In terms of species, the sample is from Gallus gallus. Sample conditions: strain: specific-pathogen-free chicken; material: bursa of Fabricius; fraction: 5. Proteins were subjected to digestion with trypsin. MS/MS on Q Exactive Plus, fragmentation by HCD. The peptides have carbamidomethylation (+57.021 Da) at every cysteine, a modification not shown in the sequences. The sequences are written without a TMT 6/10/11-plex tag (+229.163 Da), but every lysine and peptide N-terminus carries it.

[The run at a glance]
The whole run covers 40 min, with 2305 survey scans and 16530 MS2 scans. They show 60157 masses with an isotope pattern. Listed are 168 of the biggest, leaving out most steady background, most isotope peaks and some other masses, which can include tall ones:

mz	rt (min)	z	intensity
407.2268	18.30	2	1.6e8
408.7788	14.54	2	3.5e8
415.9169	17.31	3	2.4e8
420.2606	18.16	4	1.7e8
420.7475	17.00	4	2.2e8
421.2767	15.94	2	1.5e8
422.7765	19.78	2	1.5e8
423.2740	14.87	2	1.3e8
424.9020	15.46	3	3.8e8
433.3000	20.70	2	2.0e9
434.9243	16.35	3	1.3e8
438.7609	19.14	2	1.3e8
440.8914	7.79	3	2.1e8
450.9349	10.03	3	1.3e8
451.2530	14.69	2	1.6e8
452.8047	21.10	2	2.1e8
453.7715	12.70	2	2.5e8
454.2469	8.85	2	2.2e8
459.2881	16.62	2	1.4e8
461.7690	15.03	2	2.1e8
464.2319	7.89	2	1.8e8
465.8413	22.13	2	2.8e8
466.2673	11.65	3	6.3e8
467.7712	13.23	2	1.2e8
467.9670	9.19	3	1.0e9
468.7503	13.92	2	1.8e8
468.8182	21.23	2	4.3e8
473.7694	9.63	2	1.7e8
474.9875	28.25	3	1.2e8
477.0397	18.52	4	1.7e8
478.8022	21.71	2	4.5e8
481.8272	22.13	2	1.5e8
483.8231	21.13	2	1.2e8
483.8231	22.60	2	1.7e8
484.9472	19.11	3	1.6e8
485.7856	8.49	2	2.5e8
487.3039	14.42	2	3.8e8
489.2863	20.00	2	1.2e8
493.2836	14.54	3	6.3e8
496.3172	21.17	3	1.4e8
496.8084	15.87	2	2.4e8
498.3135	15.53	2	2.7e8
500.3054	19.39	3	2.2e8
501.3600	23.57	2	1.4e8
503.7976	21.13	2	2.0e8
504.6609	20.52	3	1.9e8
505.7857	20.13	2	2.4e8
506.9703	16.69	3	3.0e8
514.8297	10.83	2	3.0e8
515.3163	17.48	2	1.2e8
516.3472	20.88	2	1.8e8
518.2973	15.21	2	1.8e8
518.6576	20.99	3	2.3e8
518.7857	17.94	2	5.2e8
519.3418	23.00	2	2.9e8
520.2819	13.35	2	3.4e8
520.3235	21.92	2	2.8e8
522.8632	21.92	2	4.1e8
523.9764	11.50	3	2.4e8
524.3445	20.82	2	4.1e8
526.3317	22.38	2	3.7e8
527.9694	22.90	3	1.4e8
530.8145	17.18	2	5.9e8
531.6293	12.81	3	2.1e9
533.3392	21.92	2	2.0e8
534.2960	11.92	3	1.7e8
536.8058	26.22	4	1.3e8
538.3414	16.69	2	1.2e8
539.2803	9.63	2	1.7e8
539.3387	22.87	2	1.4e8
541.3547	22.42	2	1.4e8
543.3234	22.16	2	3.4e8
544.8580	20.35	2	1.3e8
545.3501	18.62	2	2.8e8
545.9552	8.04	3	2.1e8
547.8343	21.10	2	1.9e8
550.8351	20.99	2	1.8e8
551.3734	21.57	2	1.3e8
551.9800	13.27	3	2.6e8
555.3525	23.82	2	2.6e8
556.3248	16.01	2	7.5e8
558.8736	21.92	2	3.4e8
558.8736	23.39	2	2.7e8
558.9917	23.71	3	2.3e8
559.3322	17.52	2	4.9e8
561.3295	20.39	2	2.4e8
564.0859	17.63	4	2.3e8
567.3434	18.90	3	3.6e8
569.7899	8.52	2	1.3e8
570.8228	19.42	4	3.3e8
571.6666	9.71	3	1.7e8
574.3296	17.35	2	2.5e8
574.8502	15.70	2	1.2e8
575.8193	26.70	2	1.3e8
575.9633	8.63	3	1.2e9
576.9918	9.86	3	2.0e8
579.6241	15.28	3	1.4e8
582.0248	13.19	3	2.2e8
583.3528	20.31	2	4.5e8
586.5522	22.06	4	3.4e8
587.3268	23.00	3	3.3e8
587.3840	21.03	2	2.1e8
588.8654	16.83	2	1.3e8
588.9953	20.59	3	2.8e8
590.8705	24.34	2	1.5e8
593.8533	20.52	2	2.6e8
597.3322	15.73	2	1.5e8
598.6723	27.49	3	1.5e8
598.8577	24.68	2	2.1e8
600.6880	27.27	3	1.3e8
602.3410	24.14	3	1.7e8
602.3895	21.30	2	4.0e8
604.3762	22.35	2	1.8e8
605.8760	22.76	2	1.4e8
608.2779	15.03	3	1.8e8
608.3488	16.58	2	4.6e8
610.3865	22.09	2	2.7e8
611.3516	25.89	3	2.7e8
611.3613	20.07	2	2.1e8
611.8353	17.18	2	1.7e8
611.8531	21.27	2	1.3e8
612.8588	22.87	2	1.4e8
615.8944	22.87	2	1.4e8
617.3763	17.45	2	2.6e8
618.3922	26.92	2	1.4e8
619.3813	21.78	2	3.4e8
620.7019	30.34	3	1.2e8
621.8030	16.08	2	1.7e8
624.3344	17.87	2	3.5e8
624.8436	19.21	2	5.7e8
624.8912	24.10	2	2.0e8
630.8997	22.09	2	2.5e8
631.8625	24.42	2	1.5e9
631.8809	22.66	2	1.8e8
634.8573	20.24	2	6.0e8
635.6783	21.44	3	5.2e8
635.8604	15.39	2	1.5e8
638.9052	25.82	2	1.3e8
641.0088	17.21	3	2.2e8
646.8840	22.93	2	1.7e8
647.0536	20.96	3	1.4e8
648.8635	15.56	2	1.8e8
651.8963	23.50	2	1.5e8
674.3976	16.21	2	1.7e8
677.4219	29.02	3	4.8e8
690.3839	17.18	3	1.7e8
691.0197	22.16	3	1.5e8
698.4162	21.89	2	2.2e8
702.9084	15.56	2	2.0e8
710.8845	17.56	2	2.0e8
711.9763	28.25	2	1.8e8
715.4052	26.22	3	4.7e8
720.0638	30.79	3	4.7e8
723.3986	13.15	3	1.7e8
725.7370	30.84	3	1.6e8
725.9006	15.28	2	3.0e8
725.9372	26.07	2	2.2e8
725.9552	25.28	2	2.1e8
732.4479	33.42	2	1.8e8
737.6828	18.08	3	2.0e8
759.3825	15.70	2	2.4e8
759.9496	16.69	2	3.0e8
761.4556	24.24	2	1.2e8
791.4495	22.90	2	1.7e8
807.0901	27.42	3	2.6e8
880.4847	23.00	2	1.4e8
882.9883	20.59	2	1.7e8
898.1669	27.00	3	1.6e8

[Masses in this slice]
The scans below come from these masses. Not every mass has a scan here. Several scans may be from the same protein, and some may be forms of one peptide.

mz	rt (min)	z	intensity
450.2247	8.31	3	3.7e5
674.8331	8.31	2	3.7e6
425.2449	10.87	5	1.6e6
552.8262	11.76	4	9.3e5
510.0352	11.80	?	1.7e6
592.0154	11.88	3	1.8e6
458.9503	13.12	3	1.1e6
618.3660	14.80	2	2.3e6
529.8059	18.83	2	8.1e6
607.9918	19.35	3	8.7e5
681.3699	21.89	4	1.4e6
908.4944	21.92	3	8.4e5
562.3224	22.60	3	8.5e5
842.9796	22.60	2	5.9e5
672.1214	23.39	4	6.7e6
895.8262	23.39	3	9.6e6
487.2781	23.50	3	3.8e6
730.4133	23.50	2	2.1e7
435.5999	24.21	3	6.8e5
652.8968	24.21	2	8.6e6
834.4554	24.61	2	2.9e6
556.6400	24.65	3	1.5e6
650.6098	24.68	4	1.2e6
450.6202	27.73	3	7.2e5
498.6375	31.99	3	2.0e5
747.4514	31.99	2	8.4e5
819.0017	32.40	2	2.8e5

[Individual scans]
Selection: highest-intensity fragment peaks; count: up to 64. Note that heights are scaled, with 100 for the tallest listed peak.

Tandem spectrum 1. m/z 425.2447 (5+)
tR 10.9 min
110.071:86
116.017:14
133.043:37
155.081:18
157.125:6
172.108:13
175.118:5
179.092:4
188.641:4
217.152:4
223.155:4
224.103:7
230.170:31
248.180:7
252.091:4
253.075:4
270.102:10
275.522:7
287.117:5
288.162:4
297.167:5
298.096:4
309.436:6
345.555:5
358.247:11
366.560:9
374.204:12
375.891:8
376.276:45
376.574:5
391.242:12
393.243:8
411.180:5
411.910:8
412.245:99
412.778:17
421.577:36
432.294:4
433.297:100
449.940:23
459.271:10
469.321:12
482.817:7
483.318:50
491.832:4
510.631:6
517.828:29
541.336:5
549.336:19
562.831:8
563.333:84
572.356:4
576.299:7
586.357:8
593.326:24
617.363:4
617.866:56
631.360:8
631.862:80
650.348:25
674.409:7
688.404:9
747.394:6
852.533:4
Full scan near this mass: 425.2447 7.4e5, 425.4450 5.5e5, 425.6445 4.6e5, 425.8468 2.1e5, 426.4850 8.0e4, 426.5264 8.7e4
Interpreted peaks:
376.28  y1 +K
188.64  y1²⁺
433.30  y2 +G
217.15  y2²⁺
593.33  y3 +C
297.17  y3²⁺
650.35  y4 +G
374.20  y5²⁺ +P
358.25  b2²⁺ +KQ
483.32  b4²⁺ +HI
563.33  b5²⁺ +C
375.89  b5³⁺
631.86  b6²⁺ +H
421.58  b6³⁺
688.40  b7²⁺ +I
459.27  b7³⁺
510.63  b9³⁺ +PG
576.30  y3-NH3
155.08  int. PG
270.10  int. CH-CO
298.10  int. CH
411.18  int. HIC
110.07  H immonium
133.04  C(cam) immonium
230.17  tag ion
Best candidate: KQHICHIPGCGK (confidence 0.99)
From: Sp1 transcription factor (SP1, A0A8V0ZX83)

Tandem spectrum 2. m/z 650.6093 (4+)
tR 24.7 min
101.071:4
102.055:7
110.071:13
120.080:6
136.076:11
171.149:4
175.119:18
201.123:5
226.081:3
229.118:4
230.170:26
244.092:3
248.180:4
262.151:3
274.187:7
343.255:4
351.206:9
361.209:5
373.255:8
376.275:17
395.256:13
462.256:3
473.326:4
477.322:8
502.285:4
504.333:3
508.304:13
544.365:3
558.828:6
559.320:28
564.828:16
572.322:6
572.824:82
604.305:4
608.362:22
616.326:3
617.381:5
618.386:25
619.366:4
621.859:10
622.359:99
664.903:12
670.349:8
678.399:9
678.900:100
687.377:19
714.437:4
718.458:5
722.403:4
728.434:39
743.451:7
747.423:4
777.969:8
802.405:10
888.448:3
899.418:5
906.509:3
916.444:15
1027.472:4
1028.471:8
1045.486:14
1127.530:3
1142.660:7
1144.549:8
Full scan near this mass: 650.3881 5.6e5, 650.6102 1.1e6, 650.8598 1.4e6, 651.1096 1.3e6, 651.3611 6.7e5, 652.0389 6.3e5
Interpreted peaks:
175.12  y1 +R
274.19  y2 +V
373.26  y3 +V
559.32  y5 +GE
687.38  y6 +Q
802.41  y7 +D
916.44  y8 +N
1045.49  y9 +E
1144.55  y10 +V
361.21  b1 +M
395.26  b3²⁺ +AK
508.30  b5²⁺ +PE
572.82  b6²⁺ +E
622.36  b7²⁺ +V
678.90  b8²⁺ +L
728.43  b9²⁺ +V
777.97  b10²⁺ +V
670.35  y6-NH3
899.42  y8-NH3
1027.47  y9-H2O
1028.47  y9-NH3
1127.53  y10-NH3
201.12  int. EV-CO
226.08  int. EN-H2O
229.12  int. EV
244.09  int. EN
101.07  Q immonium
102.06  E immonium
230.17  tag ion
Best candidate: MAKPEEVLVVENDQGEVVR (confidence 0.99)
From: Exportin-1 (XPO1, A0A1D5P8H7)

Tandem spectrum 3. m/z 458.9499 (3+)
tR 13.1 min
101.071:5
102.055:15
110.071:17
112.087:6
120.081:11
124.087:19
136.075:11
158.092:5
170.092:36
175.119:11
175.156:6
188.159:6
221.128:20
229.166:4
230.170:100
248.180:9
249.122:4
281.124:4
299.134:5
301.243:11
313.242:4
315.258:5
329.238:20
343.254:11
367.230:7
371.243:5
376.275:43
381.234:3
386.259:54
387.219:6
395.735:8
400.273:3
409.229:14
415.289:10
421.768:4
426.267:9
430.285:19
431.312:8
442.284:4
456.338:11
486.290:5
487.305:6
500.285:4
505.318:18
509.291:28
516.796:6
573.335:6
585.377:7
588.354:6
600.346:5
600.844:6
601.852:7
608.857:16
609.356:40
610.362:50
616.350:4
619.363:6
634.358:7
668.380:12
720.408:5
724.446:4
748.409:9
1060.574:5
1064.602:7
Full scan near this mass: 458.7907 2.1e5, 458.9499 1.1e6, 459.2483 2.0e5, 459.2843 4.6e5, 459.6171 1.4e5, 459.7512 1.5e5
Interpreted peaks:
376.28  y1 +K
505.32  y2 +E
634.36  y3 +E
395.74  y4²⁺ +R
516.80  y6²⁺ +LE
343.25  b1 +L
456.34  b2 +L
585.38  b3 +E
371.24  b4²⁺ +R
500.29  b6²⁺ +EE
487.31  y2-H2O
616.35  y3-H2O
387.22  y4-NH3²⁺
724.45  b4-NH3
315.26  a1
102.06  E immonium
112.09  R-NH3 immonium
230.17  tag ion
Best candidate: LLEREEK (confidence 0.90); IIEREEK (confidence 0.10)
From: Transcription elongation regulator 1 (TCERG1, A0A8V0YLI3)

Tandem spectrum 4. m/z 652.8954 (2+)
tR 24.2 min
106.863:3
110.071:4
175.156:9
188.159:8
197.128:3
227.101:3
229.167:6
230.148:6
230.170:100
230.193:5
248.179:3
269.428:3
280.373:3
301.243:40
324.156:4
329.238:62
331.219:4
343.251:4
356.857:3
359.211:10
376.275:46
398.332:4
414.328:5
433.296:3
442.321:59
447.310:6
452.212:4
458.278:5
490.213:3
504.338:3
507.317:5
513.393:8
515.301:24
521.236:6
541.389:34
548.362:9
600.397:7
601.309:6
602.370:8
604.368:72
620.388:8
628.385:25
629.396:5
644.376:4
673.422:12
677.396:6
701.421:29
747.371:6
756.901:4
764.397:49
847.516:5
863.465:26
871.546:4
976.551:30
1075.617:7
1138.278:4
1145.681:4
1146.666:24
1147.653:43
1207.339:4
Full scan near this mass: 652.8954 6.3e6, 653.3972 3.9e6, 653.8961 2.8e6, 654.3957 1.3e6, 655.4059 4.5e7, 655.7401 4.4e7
Interpreted peaks:
376.28  y1 +K
507.32  y2 +M
604.37  y3 +P
764.40  y4 +C
863.47  y5 +V
976.55  y6 +L
329.24  b1 +V
442.32  b2 +L
541.39  b3 +V
701.42  b4 +C
747.37  y4-NH3
301.24  a1
414.33  a2
513.39  a3
673.42  a4
644.38  precursor-NH3²⁺
230.17  tag ion
Best candidate: VLVCPMK (confidence 0.99)
From: Retinoblastoma-binding protein 5 (RBBP5, Q5ZLX3)

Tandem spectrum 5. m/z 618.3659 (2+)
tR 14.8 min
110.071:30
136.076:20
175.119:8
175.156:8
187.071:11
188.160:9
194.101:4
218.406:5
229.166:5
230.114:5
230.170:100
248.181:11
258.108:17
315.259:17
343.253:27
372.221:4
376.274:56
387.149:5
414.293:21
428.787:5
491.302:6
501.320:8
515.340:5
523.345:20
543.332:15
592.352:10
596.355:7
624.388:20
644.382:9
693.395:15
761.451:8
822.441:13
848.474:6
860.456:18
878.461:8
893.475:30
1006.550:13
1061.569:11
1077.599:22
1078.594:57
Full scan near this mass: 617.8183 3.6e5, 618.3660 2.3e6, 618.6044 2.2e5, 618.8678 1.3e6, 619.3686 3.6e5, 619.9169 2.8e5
Interpreted peaks:
376.27  y1 +K
491.30  y2 +D
592.35  y3 +T
693.40  y4 +T
822.44  y5 +E
893.48  y6 +A
343.25  b1 +L
414.29  b2 +A
543.33  b3 +E
644.38  b4 +T
860.46  b6 +TD
315.26  a1
515.34  a3
230.17  tag ion
Best candidate: LAETTDK (confidence 0.99)
From: Tyrosine-protein phosphatase non-receptor type 11 (PTPN11, Q90687)

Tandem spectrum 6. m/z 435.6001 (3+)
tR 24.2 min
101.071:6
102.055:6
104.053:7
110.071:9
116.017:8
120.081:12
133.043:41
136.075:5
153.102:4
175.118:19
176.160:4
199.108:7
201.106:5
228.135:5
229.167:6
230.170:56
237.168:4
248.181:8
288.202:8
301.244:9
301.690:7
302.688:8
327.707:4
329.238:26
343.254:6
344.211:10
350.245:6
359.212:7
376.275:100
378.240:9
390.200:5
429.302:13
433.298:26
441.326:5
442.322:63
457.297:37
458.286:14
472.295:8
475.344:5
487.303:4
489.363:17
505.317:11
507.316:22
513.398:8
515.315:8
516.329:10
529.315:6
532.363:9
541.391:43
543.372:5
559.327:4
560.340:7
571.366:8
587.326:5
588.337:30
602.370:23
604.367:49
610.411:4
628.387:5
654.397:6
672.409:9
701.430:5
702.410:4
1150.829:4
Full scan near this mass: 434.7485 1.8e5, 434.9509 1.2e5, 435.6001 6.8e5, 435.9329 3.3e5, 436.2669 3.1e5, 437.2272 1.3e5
The same neutral mass as scan 4, at another charge and at about the same time. Shared peaks include scan 4's b1, b2, b3, y1, y2 and y3.
Interpreted peaks:
376.28  y1 +K
507.32  y2 +M
604.37  y3 +P
302.69  y3²⁺
329.24  b1 +V
442.32  b2 +L
541.39  b3 +V
301.24  a1
513.40  a3
104.05  M immonium
133.04  C(cam) immonium
230.17  tag ion
Best candidate: VLVCPMK (confidence 0.95)
From: Retinoblastoma-binding protein 5 (RBBP5, Q5ZLX3)

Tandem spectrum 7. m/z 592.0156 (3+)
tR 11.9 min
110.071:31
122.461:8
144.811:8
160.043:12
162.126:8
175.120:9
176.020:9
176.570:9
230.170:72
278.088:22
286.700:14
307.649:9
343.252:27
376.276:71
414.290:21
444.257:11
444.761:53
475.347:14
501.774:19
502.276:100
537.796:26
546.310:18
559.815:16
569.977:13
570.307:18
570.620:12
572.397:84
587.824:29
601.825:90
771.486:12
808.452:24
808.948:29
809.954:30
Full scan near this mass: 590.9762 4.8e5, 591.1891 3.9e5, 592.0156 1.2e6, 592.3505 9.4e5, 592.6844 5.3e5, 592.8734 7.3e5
Interpreted peaks:
376.28  y1 +K
475.35  y2 +V
572.40  y3 +P
286.70  y3²⁺
771.49  y5 +AQ
444.76  b4²⁺
502.28  b5²⁺ +D
537.80  b6²⁺ +A
601.83  b7²⁺ +Q
230.17  tag ion
Best candidate: KEGDDAQPVK (confidence 0.99)
From: Pre-mRNA-processing factor 40 homolog A (Q90YB6)

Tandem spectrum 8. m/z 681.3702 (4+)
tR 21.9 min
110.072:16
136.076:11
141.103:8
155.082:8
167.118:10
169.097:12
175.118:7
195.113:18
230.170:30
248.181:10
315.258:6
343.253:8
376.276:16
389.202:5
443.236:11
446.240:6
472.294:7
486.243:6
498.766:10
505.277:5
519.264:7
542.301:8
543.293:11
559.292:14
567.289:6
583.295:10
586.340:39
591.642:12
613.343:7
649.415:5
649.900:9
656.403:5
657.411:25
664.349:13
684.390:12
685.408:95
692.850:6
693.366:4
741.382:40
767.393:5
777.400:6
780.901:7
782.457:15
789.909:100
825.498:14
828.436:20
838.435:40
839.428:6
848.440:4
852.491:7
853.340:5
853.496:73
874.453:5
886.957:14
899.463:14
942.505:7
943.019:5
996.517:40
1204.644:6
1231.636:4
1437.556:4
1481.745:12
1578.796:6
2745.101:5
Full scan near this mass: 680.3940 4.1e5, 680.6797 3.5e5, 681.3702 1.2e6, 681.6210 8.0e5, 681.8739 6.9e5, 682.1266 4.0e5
Interpreted peaks:
175.12  y1 +R
443.24  y5
542.30  y6 +V
613.34  y7 +A
684.39  y8 +A
828.44  y10 +GS
899.46  y11 +A
996.52  y12 +P
498.77  y12²⁺
567.29  y13²⁺ +H
664.35  y15²⁺ +PP
692.85  y16²⁺ +G
1481.75  y17 +P
741.38  y17²⁺
1578.80  y18 +P
789.91  y18²⁺
838.44  y19²⁺ +P
559.29  y19³⁺
886.96  y20²⁺ +P
591.64  y20³⁺
343.25  b1 +L
472.29  b2 +E
586.34  b4 +GG
685.41  b5 +V
782.46  b6 +P
853.50  b7 +A
780.90  y18-H2O²⁺
315.26  a1
657.41  a5
825.50  a7
141.10  int. PA-CO
155.08  int. PG
167.12  int. PP-CO
169.10  int. PA
195.11  int. PP
446.24  int. PPPPG
486.24  int. PGPPH
543.29  int. PPPPPG
583.30  int. PPGPPH
110.07  H immonium
230.17  tag ion
Best candidate: LEGGVPAPPPPPGPPHPAGSAAVGGPGR (confidence 0.99)
From: Pygopus family PHD finger 2 (PYGO2, A0A8V1A662)

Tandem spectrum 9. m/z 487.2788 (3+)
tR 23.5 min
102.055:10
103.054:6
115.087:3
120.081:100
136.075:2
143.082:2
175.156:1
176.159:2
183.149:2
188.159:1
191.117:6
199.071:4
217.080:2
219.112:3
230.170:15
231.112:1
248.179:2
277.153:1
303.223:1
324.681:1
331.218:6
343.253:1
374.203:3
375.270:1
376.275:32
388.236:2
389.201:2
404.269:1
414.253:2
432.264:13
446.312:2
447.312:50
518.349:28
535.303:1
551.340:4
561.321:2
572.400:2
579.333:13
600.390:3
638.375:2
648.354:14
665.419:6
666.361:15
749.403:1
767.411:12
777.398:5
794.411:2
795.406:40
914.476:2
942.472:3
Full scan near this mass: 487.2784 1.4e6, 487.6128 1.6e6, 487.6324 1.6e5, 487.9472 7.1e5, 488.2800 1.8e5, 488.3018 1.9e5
Interpreted peaks:
376.28  y1 +K
447.31  y2 +A
518.35  y3 +A
665.42  y4 +F
331.22  b1 +T
432.26  b2 +T
579.33  b3 +F
666.36  b4 +S
795.41  b5 +E
942.47  b6 +F
414.25  b2-H2O
561.32  b3-H2O
648.35  b4-H2O
777.40  b5-H2O
303.22  a1
404.27  a2
551.34  a3
767.41  a5
914.48  a6
115.09  int. AA-CO
143.08  int. AA
191.12  int. FA-CO
199.07  int. SE-H2O
217.08  int. SE
219.11  int. FA
102.06  E immonium
120.08  F immonium
230.17  tag ion
Best candidate: TTFSEFAAK (confidence 0.99)
From: Transcription elongation regulator 1 (TCERG1, A0A8V0YLI3)

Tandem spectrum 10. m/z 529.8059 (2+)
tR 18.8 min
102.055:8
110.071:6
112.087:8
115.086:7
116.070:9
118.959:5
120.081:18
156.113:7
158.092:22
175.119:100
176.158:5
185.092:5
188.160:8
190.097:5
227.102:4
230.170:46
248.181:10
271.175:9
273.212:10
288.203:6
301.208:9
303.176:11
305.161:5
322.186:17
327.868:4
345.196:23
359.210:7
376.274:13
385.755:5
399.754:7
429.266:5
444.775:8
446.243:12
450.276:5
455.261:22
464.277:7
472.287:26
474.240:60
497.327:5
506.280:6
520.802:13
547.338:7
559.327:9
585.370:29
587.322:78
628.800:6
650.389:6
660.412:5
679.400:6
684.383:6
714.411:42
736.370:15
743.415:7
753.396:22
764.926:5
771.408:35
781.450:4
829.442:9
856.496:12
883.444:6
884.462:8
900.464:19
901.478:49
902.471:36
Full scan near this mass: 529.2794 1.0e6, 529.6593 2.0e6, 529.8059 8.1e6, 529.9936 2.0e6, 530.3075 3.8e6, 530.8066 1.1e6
Interpreted peaks:
175.12  y1 +R
288.20  y2 +L
472.29  y4 +PS
585.37  y5 +L
714.41  y6 +E
345.20  b1 +D
474.24  b2 +E
587.32  b3 +L
684.38  b4 +P
771.41  b5 +S
158.09  y1-NH3
271.18  y2-NH3
455.26  y4-NH3
753.40  b5-H2O
446.24  a2
559.33  a3
743.42  a5
520.80  precursor-H2O²⁺
185.09  int. PS
102.06  E immonium
112.09  R-NH3 immonium
230.17  tag ion
Best candidate: DELPSLR (confidence 0.99)
From: Secretory phospholipase A2 receptor (PLA2R1, A0A8V0ZHQ7)

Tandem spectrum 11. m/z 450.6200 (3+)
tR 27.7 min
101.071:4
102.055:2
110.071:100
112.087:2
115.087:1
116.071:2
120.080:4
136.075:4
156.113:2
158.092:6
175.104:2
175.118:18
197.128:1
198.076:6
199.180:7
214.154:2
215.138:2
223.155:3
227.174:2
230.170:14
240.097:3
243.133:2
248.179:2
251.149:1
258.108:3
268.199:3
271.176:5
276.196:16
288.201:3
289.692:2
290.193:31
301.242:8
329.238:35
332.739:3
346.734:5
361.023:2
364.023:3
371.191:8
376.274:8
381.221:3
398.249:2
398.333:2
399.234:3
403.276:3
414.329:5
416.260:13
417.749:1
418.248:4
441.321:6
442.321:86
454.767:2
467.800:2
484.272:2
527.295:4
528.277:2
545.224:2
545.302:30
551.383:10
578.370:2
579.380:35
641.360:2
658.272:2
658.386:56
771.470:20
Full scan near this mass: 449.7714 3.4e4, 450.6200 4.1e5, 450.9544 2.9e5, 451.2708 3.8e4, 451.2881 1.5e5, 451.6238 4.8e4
Interpreted peaks:
175.12  y1 +R
288.20  y2 +I
416.26  y3 +Q
545.30  y4 +E
658.39  y5 +L
771.47  y6 +L
454.77  y7²⁺ +H
329.24  b1 +V
442.32  b2 +L
579.38  b3 +H
290.19  b3²⁺
346.73  b4²⁺ +L
403.28  b5²⁺ +L
467.80  b6²⁺ +E
158.09  y1-NH3
271.18  y2-NH3
398.25  y3-H2O
399.23  y3-NH3
527.30  y4-H2O
528.28  y4-NH3
641.36  y5-NH3
301.24  a1
414.33  a2
551.38  a3
199.18  int. LL-CO
215.14  int. LE-CO
223.16  int. LH-CO
227.17  int. LL
240.10  int. EQ-H2O
243.13  int. LE
251.15  int. LH
258.11  int. EQ
371.19  int. LEQ
484.27  int. LLEQ
101.07  Q immonium
102.06  E immonium
110.07  H immonium
112.09  R-NH3 immonium
230.17  tag ion
Best candidate: VLHLLEQIR (confidence 0.99)
From: APC regulator of WNT signaling pathway (APC, A0A1D5PC88)

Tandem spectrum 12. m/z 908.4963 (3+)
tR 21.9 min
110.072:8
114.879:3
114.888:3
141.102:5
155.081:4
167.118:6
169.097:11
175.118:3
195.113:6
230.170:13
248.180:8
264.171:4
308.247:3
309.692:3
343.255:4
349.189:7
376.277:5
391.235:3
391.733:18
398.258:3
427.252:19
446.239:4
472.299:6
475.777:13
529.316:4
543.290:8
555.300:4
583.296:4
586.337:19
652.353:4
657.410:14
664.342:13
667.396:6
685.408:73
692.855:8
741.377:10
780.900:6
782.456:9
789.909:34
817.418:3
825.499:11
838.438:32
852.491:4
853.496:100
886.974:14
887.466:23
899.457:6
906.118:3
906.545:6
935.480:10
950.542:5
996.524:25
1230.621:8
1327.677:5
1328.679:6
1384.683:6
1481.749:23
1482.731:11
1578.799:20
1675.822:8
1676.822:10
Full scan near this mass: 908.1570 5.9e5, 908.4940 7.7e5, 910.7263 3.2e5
Interpreted peaks:
175.12  y1 +R
899.46  y11
996.52  y12 +P
1230.62  y14 +PH
1327.68  y15 +P
664.34  y15²⁺
1384.68  y16 +G
692.86  y16²⁺
1481.75  y17 +P
741.38  y17²⁺
1578.80  y18 +P
789.91  y18²⁺
838.44  y19²⁺ +P
886.97  y20²⁺ +P
935.48  y21²⁺ +P
343.26  b1 +L
472.30  b2 +E
529.32  b3 +G
586.34  b4 +G
685.41  b5 +V
782.46  b6 +P
853.50  b7 +A
950.54  b8 +P
780.90  y18-H2O²⁺
667.40  b5-H2O
657.41  a5
825.50  a7
141.10  int. PA-CO
155.08  int. PG
167.12  int. PP-CO
169.10  int. PA
195.11  int. PP
446.24  int. PPPPG
543.29  int. PPPPPG
583.30  int. PPGPPH
110.07  H immonium
230.17  tag ion
1328.68  y15+i
Best candidate: LEGGVPAPPPPPGPPHPAGSAAVGGPGR via the M+1 peak (confidence 0.99)
From: Pygopus family PHD finger 2 (PYGO2, A0A8V1A662)

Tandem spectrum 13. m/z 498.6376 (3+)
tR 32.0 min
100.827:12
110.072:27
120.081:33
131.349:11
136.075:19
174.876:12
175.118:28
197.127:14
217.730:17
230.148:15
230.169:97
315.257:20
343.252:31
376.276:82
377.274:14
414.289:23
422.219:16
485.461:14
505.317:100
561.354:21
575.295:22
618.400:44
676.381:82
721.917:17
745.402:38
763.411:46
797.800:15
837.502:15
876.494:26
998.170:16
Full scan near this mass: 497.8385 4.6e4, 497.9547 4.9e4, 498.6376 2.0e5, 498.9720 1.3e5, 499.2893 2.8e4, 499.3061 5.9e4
Interpreted peaks:
376.28  y1 +K
505.32  y2 +E
618.40  y3 +L
343.25  b1 +L
414.29  b2 +A
561.35  b3 +F
676.38  b4 +N(deam)
763.41  b5 +S
876.49  b6 +L
745.40  b5-H2O
315.26  a1
120.08  F immonium
230.17  tag ion
Best candidate: LAFN(deam)SLLEK (confidence 0.99)
From: Pre-mRNA-processing factor 40 homolog A (Q90YB6)

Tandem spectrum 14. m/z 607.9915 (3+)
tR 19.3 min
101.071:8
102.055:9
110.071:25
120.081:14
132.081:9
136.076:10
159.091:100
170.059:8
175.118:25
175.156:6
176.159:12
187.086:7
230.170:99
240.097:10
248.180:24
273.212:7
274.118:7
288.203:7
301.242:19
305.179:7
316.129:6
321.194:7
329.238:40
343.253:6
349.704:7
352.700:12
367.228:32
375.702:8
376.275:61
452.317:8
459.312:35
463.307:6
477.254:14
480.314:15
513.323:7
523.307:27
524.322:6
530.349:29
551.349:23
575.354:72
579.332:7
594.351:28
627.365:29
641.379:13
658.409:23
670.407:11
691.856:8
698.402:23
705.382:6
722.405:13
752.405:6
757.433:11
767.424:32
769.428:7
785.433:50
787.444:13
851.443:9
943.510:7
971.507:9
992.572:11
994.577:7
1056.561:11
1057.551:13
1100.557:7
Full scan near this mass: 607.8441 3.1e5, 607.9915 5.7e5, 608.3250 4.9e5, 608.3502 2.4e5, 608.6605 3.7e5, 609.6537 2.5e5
Interpreted peaks:
376.28  y1 +K
523.31  y2 +M(ox)
594.35  y3 +A
722.41  y4 +Q
851.44  y5 +E
329.24  b1 +V
513.32  b3 +PS
627.37  b4 +N
698.40  b5 +A
785.43  b6 +S
971.51  b7 +W
1100.56  b8 +E
459.31  y2-CH4SO
530.35  y3-CH4SO
658.41  y4-CH4SO
705.38  y4-NH3
787.44  y5-CH4SO
767.42  b6-H2O
301.24  a1
670.41  a5
101.07  Q immonium
102.06  E immonium
159.09  W immonium
230.17  tag ion
Best candidate: VPSNASWEQAM(ox)K (confidence 0.99)
From: Pre-mRNA-processing factor 40 homolog A (Q90YB6)

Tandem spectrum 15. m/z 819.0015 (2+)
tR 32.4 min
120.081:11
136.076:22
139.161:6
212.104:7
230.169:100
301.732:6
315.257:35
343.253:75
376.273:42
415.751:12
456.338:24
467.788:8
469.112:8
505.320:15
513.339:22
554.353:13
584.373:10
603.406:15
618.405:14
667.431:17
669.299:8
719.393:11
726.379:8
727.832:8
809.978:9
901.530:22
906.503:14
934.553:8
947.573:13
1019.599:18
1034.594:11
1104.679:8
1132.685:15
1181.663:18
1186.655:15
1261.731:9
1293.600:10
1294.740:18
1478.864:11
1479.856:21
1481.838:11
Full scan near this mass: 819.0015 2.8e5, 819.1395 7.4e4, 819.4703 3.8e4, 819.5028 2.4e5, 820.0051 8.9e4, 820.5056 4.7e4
Interpreted peaks:
376.27  y1 +K
505.32  y2 +E
618.41  y3 +I
947.57  y6 +ESL
1034.59  y7 +S
1181.66  y8 +F
1294.74  y9 +L
343.25  b1 +I
456.34  b2 +L
603.41  b3 +F
906.50  b6 +SES
1019.60  b7 +L
1132.69  b8 +I
1261.73  b9 +E
315.26  a1
120.08  F immonium
230.17  tag ion
Best candidate: ILFSESLIEK (confidence 0.99)
From: ERO1-like protein alpha (ERO1A, A0A8V0YY13)
Likely co-fragmented peptide: IPNIYAIGDVVAGPM(ox)LAHK (3+, m/z 818.47): y2 513.34, b3 554.35, y3 584.37, b4 667.43, b6 901.53

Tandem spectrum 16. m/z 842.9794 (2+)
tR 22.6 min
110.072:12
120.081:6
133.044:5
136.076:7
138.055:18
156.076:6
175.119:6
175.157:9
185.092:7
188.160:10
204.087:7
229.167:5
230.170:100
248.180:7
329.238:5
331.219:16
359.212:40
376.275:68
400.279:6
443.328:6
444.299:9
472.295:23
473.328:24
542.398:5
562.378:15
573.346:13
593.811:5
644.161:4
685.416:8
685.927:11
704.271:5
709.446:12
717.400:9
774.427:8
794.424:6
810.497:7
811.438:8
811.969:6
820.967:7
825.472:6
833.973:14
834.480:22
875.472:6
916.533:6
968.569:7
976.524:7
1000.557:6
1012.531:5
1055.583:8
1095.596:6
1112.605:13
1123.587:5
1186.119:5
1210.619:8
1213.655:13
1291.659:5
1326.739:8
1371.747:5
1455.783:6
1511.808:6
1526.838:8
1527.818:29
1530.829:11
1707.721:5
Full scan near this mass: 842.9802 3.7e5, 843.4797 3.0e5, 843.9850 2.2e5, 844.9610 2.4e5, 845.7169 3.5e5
Interpreted peaks:
376.28  y1 +K
562.38  y3 +SV
709.45  y4 +F
810.50  y5 +T
968.57  y7 +GT
1055.58  y8 +S
1112.61  y9 +G
1213.66  y10 +T
1326.74  y11 +L
359.21  b1 +E
472.30  b2 +L
573.35  b3 +T
717.40  b5 +GS
774.43  b6 +G
875.47  b7 +T
976.52  b8 +T
1123.59  b9 +F
1210.62  b10 +S
1095.60  y9-NH3
1291.66  b11-H2O
331.22  a1
444.30  a2
833.97  precursor-H2O²⁺
834.48  precursor-NH3²⁺
120.08  F immonium
230.17  tag ion
Best candidate: ELTGSGTTFSVK (confidence 0.99)
From: Bromodomain containing 1 (BRD1, A0A8V0Y7Q1)

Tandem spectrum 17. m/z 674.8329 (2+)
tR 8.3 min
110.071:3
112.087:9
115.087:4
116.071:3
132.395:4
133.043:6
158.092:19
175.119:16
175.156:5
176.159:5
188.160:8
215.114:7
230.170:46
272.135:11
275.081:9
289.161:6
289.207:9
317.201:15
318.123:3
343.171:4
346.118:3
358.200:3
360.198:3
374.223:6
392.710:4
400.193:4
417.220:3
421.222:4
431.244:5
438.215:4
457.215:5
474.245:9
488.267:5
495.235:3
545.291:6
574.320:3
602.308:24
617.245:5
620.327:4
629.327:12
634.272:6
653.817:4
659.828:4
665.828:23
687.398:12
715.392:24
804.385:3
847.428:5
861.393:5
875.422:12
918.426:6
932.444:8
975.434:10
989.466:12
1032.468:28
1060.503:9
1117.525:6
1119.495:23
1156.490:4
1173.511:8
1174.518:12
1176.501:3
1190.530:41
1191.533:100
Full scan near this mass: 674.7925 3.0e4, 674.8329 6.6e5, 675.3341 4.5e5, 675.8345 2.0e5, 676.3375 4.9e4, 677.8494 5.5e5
Interpreted peaks:
175.12  y1 +R
289.16  y3 +GG
360.20  y4 +A
417.22  y5 +G
474.25  y6 +G
634.27  y7 +C
861.39  y10 +GGI
918.43  y11 +G
975.43  y12 +G
1032.47  y13 +G
317.20  b1 +S
374.22  b2 +G
431.24  b3 +G
488.27  b4 +G
545.29  b5 +G
602.31  b6 +G
715.39  b7 +I
875.42  b8 +C
932.44  b9 +G
989.47  b10 +G
1060.50  b11 +A
1117.53  b12 +G
158.09  y1-NH3
215.11  y2-NH3
272.14  y3-NH3
343.17  y4-NH3
400.19  y5-NH3
457.22  y6-NH3
617.25  y7-NH3
289.21  a1
687.40  a7
847.43  a8
665.83  precursor-H2O²⁺
275.08  int. CGG
346.12  int. CGGA
112.09  R-NH3 immonium
133.04  C(cam) immonium
230.17  tag ion
Best candidate: SGGGGGICGGAGGR (confidence 0.99)
From: IF rod domain-containing protein (LOC100857659, A0A8V0ZSK6)

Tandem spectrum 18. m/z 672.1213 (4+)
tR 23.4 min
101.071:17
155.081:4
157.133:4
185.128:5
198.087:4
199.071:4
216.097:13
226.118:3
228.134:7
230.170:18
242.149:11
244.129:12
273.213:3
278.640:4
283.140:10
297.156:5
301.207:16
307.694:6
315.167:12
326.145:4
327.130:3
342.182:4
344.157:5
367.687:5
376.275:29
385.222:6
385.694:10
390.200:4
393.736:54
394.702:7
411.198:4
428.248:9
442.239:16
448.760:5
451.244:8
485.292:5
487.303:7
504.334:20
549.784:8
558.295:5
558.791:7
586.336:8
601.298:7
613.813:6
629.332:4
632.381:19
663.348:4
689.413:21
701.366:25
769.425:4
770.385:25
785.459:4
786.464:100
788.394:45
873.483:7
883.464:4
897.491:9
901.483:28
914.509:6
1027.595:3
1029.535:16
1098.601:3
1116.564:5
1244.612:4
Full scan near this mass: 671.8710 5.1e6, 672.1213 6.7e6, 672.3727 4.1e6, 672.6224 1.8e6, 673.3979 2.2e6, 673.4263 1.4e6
Interpreted peaks:
376.28  y1 +K
504.33  y2 +Q
632.38  y3 +Q
689.41  y4 +G
786.46  y5 +P
393.74  y5²⁺
914.51  y6 +Q
1027.60  y7 +L
301.21  b1 +A
485.29  b3 +PS
586.34  b4 +T
701.37  b5 +D
788.39  b6 +S
901.48  b7 +L
1029.54  b8 +Q
1116.56  b9 +S
1244.61  b10 +Q
487.30  y2-NH3
385.22  y5-NH3²⁺
897.49  y6-NH3
770.39  b6-H2O
883.46  b7-H2O
273.21  a1
873.48  a7
155.08  int. PG
157.13  int. AL-CO
185.13  int. AL
198.09  int. QS-H2O
216.10  int. QS
226.12  int. QP
228.13  int. QV
242.15  int. LQ
244.13  int. VSG
283.14  int. QPG
297.16  int. SQV-H2O
315.17  int. SQV
326.15  int. QSQ-H2O
344.16  int. QSQ
411.20  int. QPGQ
101.07  Q immonium
230.17  tag ion
Best candidate: APSTDSLQSQVSGVALQPGQQK via the M+1 peak (confidence 0.99)
From: Sp1 transcription factor (SP1, A0A8V0ZX83)

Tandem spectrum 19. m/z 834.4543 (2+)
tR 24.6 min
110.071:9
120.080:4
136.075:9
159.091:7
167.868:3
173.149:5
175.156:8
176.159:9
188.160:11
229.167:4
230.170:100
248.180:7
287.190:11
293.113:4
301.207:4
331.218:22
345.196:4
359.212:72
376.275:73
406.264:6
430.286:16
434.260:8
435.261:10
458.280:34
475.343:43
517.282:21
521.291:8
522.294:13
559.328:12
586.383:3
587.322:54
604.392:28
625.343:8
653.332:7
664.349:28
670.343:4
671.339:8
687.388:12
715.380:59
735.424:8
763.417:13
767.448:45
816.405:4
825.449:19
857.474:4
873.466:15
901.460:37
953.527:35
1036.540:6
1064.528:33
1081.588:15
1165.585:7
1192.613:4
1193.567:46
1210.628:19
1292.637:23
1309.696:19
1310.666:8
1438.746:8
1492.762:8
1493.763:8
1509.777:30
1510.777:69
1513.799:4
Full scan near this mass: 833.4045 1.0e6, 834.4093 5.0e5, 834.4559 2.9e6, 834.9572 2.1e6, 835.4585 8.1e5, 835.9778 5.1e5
Interpreted peaks:
376.28  y1 +K
475.34  y2 +V
767.45  y4 +YE
953.53  y5 +W
1081.59  y6 +Q
1210.63  y7 +E
1309.70  y8 +V
359.21  b1 +E
458.28  b2 +V
587.32  b3 +E
715.38  b4 +Q
901.46  b5 +W
1064.53  b6 +Y
1193.57  b7 +E
1292.64  b8 +V
1192.61  y7-H2O
331.22  a1
430.29  a2
559.33  a3
687.39  a4
873.47  a5
825.45  precursor-H2O²⁺
293.11  int. YE
136.08  Y immonium
159.09  W immonium
230.17  tag ion
Best candidate: EVEQWYEVK (confidence 0.99)
From: IF rod domain-containing protein (LOC100857659, A0A8V0ZSK6)

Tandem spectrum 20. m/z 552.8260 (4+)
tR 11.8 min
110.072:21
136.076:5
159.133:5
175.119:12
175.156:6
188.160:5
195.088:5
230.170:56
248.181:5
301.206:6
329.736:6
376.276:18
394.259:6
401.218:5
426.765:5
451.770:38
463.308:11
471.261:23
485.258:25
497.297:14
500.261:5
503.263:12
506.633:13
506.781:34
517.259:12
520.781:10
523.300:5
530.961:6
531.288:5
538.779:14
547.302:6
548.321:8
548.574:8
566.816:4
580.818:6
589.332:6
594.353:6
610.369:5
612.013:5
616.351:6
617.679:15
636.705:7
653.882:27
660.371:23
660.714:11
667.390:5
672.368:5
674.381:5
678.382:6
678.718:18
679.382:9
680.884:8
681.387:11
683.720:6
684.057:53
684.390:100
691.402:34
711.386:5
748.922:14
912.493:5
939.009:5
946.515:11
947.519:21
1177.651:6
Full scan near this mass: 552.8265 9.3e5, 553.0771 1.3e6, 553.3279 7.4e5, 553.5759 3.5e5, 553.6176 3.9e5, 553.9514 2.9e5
Interpreted peaks:
376.28  y1 +K
463.31  y2 +S
594.35  y3 +M
691.40  y4 +P
610.37  y7²⁺ +GNK
653.88  y8²⁺ +S
711.39  y9²⁺ +D
636.71  y11³⁺ +KE
301.21  b1 +A
329.74  b2²⁺ +K
394.26  b3²⁺ +E
451.77  b4²⁺ +D
580.82  b7²⁺ +SGN
506.63  b8³⁺ +K
674.38  y4-NH3
548.32  precursor-H2O⁴⁺
548.57  precursor-NH3⁴⁺
230.17  tag ion
Best candidate: AKEDSGNKPMSK (confidence 0.99)
From: Survival of motor neuron-related-splicing factor 30 (SMNDC1, E1BQK7)

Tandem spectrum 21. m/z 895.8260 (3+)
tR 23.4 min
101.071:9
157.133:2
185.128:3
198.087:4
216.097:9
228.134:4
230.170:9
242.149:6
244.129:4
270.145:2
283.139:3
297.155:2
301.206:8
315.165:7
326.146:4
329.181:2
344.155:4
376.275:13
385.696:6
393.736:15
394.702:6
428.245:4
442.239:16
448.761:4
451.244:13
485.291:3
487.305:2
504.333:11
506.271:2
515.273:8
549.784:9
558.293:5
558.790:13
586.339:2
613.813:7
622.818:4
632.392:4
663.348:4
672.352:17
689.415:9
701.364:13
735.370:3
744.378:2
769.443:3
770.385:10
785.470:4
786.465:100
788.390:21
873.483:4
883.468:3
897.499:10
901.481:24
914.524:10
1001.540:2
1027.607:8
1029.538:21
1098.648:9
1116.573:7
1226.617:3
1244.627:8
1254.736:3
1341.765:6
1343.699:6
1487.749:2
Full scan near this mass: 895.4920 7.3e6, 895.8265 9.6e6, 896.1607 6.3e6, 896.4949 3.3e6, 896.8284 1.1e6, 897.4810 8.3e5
Interpreted peaks:
376.28  y1 +K
504.33  y2 +Q
632.39  y3 +Q
689.42  y4 +G
786.47  y5 +P
393.74  y5²⁺
914.52  y6 +Q
1027.61  y7 +L
1098.65  y8 +A
1254.74  y10 +GV
1341.77  y11 +S
301.21  b1 +A
485.29  b3 +PS
586.34  b4 +T
701.36  b5 +D
788.39  b6 +S
901.48  b7 +L
1029.54  b8 +Q
1116.57  b9 +S
1244.63  b10 +Q
1343.70  b11 +V
1487.75  b13 +SG
487.31  y2-NH3
769.44  y5-NH3
897.50  y6-NH3
770.39  b6-H2O
883.47  b7-H2O
1226.62  b10-H2O
873.48  a7
1001.54  a8
157.13  int. AL-CO
185.13  int. AL
198.09  int. QS-H2O
216.10  int. QS
228.13  int. QV
242.15  int. LQ
244.13  int. VSG
283.14  int. QPG
297.16  int. SQV-H2O
315.17  int. SQV
326.15  int. QSQ-H2O
329.18  int. SLQ
344.16  int. QSQ
101.07  Q immonium
230.17  tag ion
Best candidate: APSTDSLQSQVSGVALQPGQQK via the M+1 peak (confidence 0.99)
From: Sp1 transcription factor (SP1, A0A8V0ZX83)

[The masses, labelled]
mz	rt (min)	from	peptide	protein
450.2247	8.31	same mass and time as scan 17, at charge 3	SGGGGGICGGAGGR	IF rod domain-containing protein (A0A8V0ZSK6)
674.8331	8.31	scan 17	SGGGGGICGGAGGR	IF rod domain-containing protein (A0A8V0ZSK6)
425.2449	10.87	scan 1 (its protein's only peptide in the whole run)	KQHICHIPGCGK	SP1 (rests on one peptide)
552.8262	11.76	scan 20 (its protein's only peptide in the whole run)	AKEDSGNKPMSK	SMNDC1 (rests on one peptide)
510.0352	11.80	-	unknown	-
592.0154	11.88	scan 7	KEGDDAQPVK	Pre-mRNA-processing factor 40 homolog A (Q90YB6)
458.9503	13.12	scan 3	LLEREEK	TCERG1
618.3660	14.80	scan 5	LAETTDK	PTPN11
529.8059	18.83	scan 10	DELPSLR	PLA2R1
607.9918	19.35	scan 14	VPSNASWEQAM(ox)K	Pre-mRNA-processing factor 40 homolog A (Q90YB6)
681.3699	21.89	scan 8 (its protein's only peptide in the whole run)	LEGGVPAPPPPPGPPHPAGSAAVGGPGR	PYGO2 (rests on one peptide)
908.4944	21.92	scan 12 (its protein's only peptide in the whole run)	LEGGVPAPPPPPGPPHPAGSAAVGGPGR via the M+1 peak	PYGO2 (rests on one peptide)
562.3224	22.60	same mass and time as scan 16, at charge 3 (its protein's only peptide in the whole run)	ELTGSGTTFSVK	BRD1 (rests on one peptide)
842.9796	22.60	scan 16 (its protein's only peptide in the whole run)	ELTGSGTTFSVK	BRD1 (rests on one peptide)
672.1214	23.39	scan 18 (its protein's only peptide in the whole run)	APSTDSLQSQVSGVALQPGQQK via the M+1 peak	SP1 (rests on one peptide)
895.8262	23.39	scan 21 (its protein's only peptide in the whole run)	APSTDSLQSQVSGVALQPGQQK via the M+1 peak	SP1 (rests on one peptide)
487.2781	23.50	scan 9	TTFSEFAAK	TCERG1
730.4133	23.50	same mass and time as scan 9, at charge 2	TTFSEFAAK	TCERG1
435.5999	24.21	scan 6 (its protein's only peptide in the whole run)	VLVCPMK	RBBP5 (rests on one peptide)
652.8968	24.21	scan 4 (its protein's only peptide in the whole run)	VLVCPMK	RBBP5 (rests on one peptide)
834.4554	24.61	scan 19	EVEQWYEVK	IF rod domain-containing protein (A0A8V0ZSK6)
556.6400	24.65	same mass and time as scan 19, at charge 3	EVEQWYEVK	IF rod domain-containing protein (A0A8V0ZSK6)
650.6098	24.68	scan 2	MAKPEEVLVVENDQGEVVR	XPO1
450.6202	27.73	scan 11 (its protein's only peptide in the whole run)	VLHLLEQIR	APC (rests on one peptide)
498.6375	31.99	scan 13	LAFN(deam)SLLEK	Pre-mRNA-processing factor 40 homolog A (Q90YB6)
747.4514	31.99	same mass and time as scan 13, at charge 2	LAFN(deam)SLLEK	Pre-mRNA-processing factor 40 homolog A (Q90YB6)
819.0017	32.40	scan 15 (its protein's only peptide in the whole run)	ILFSESLIEK	ERO1A (rests on one peptide)

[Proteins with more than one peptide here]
- Scans 1, 18 and 21: 2 peptides of Sp1 transcription factor (SP1, A0A8V0ZX83). These scans cover residues 354-375 and 612-623 of its 775 residues.
- Scans 3 and 9: 2 peptides of Transcription elongation regulator 1 (TCERG1, A0A8V0YLI3). These scans cover residues 642-650 and 833-839 of its 995 residues.
- Scans 7, 13 and 14: 3 peptides of Pre-mRNA-processing factor 40 homolog A (Q90YB6). These scans cover residues 488-497, 521-532 and 831-839 of its 1070 residues.
- Scans 17 and 19: 2 peptides of IF rod domain-containing protein (LOC100857659, A0A8V0ZSK6). These scans cover residues 15-28 and 283-291 of its 505 residues.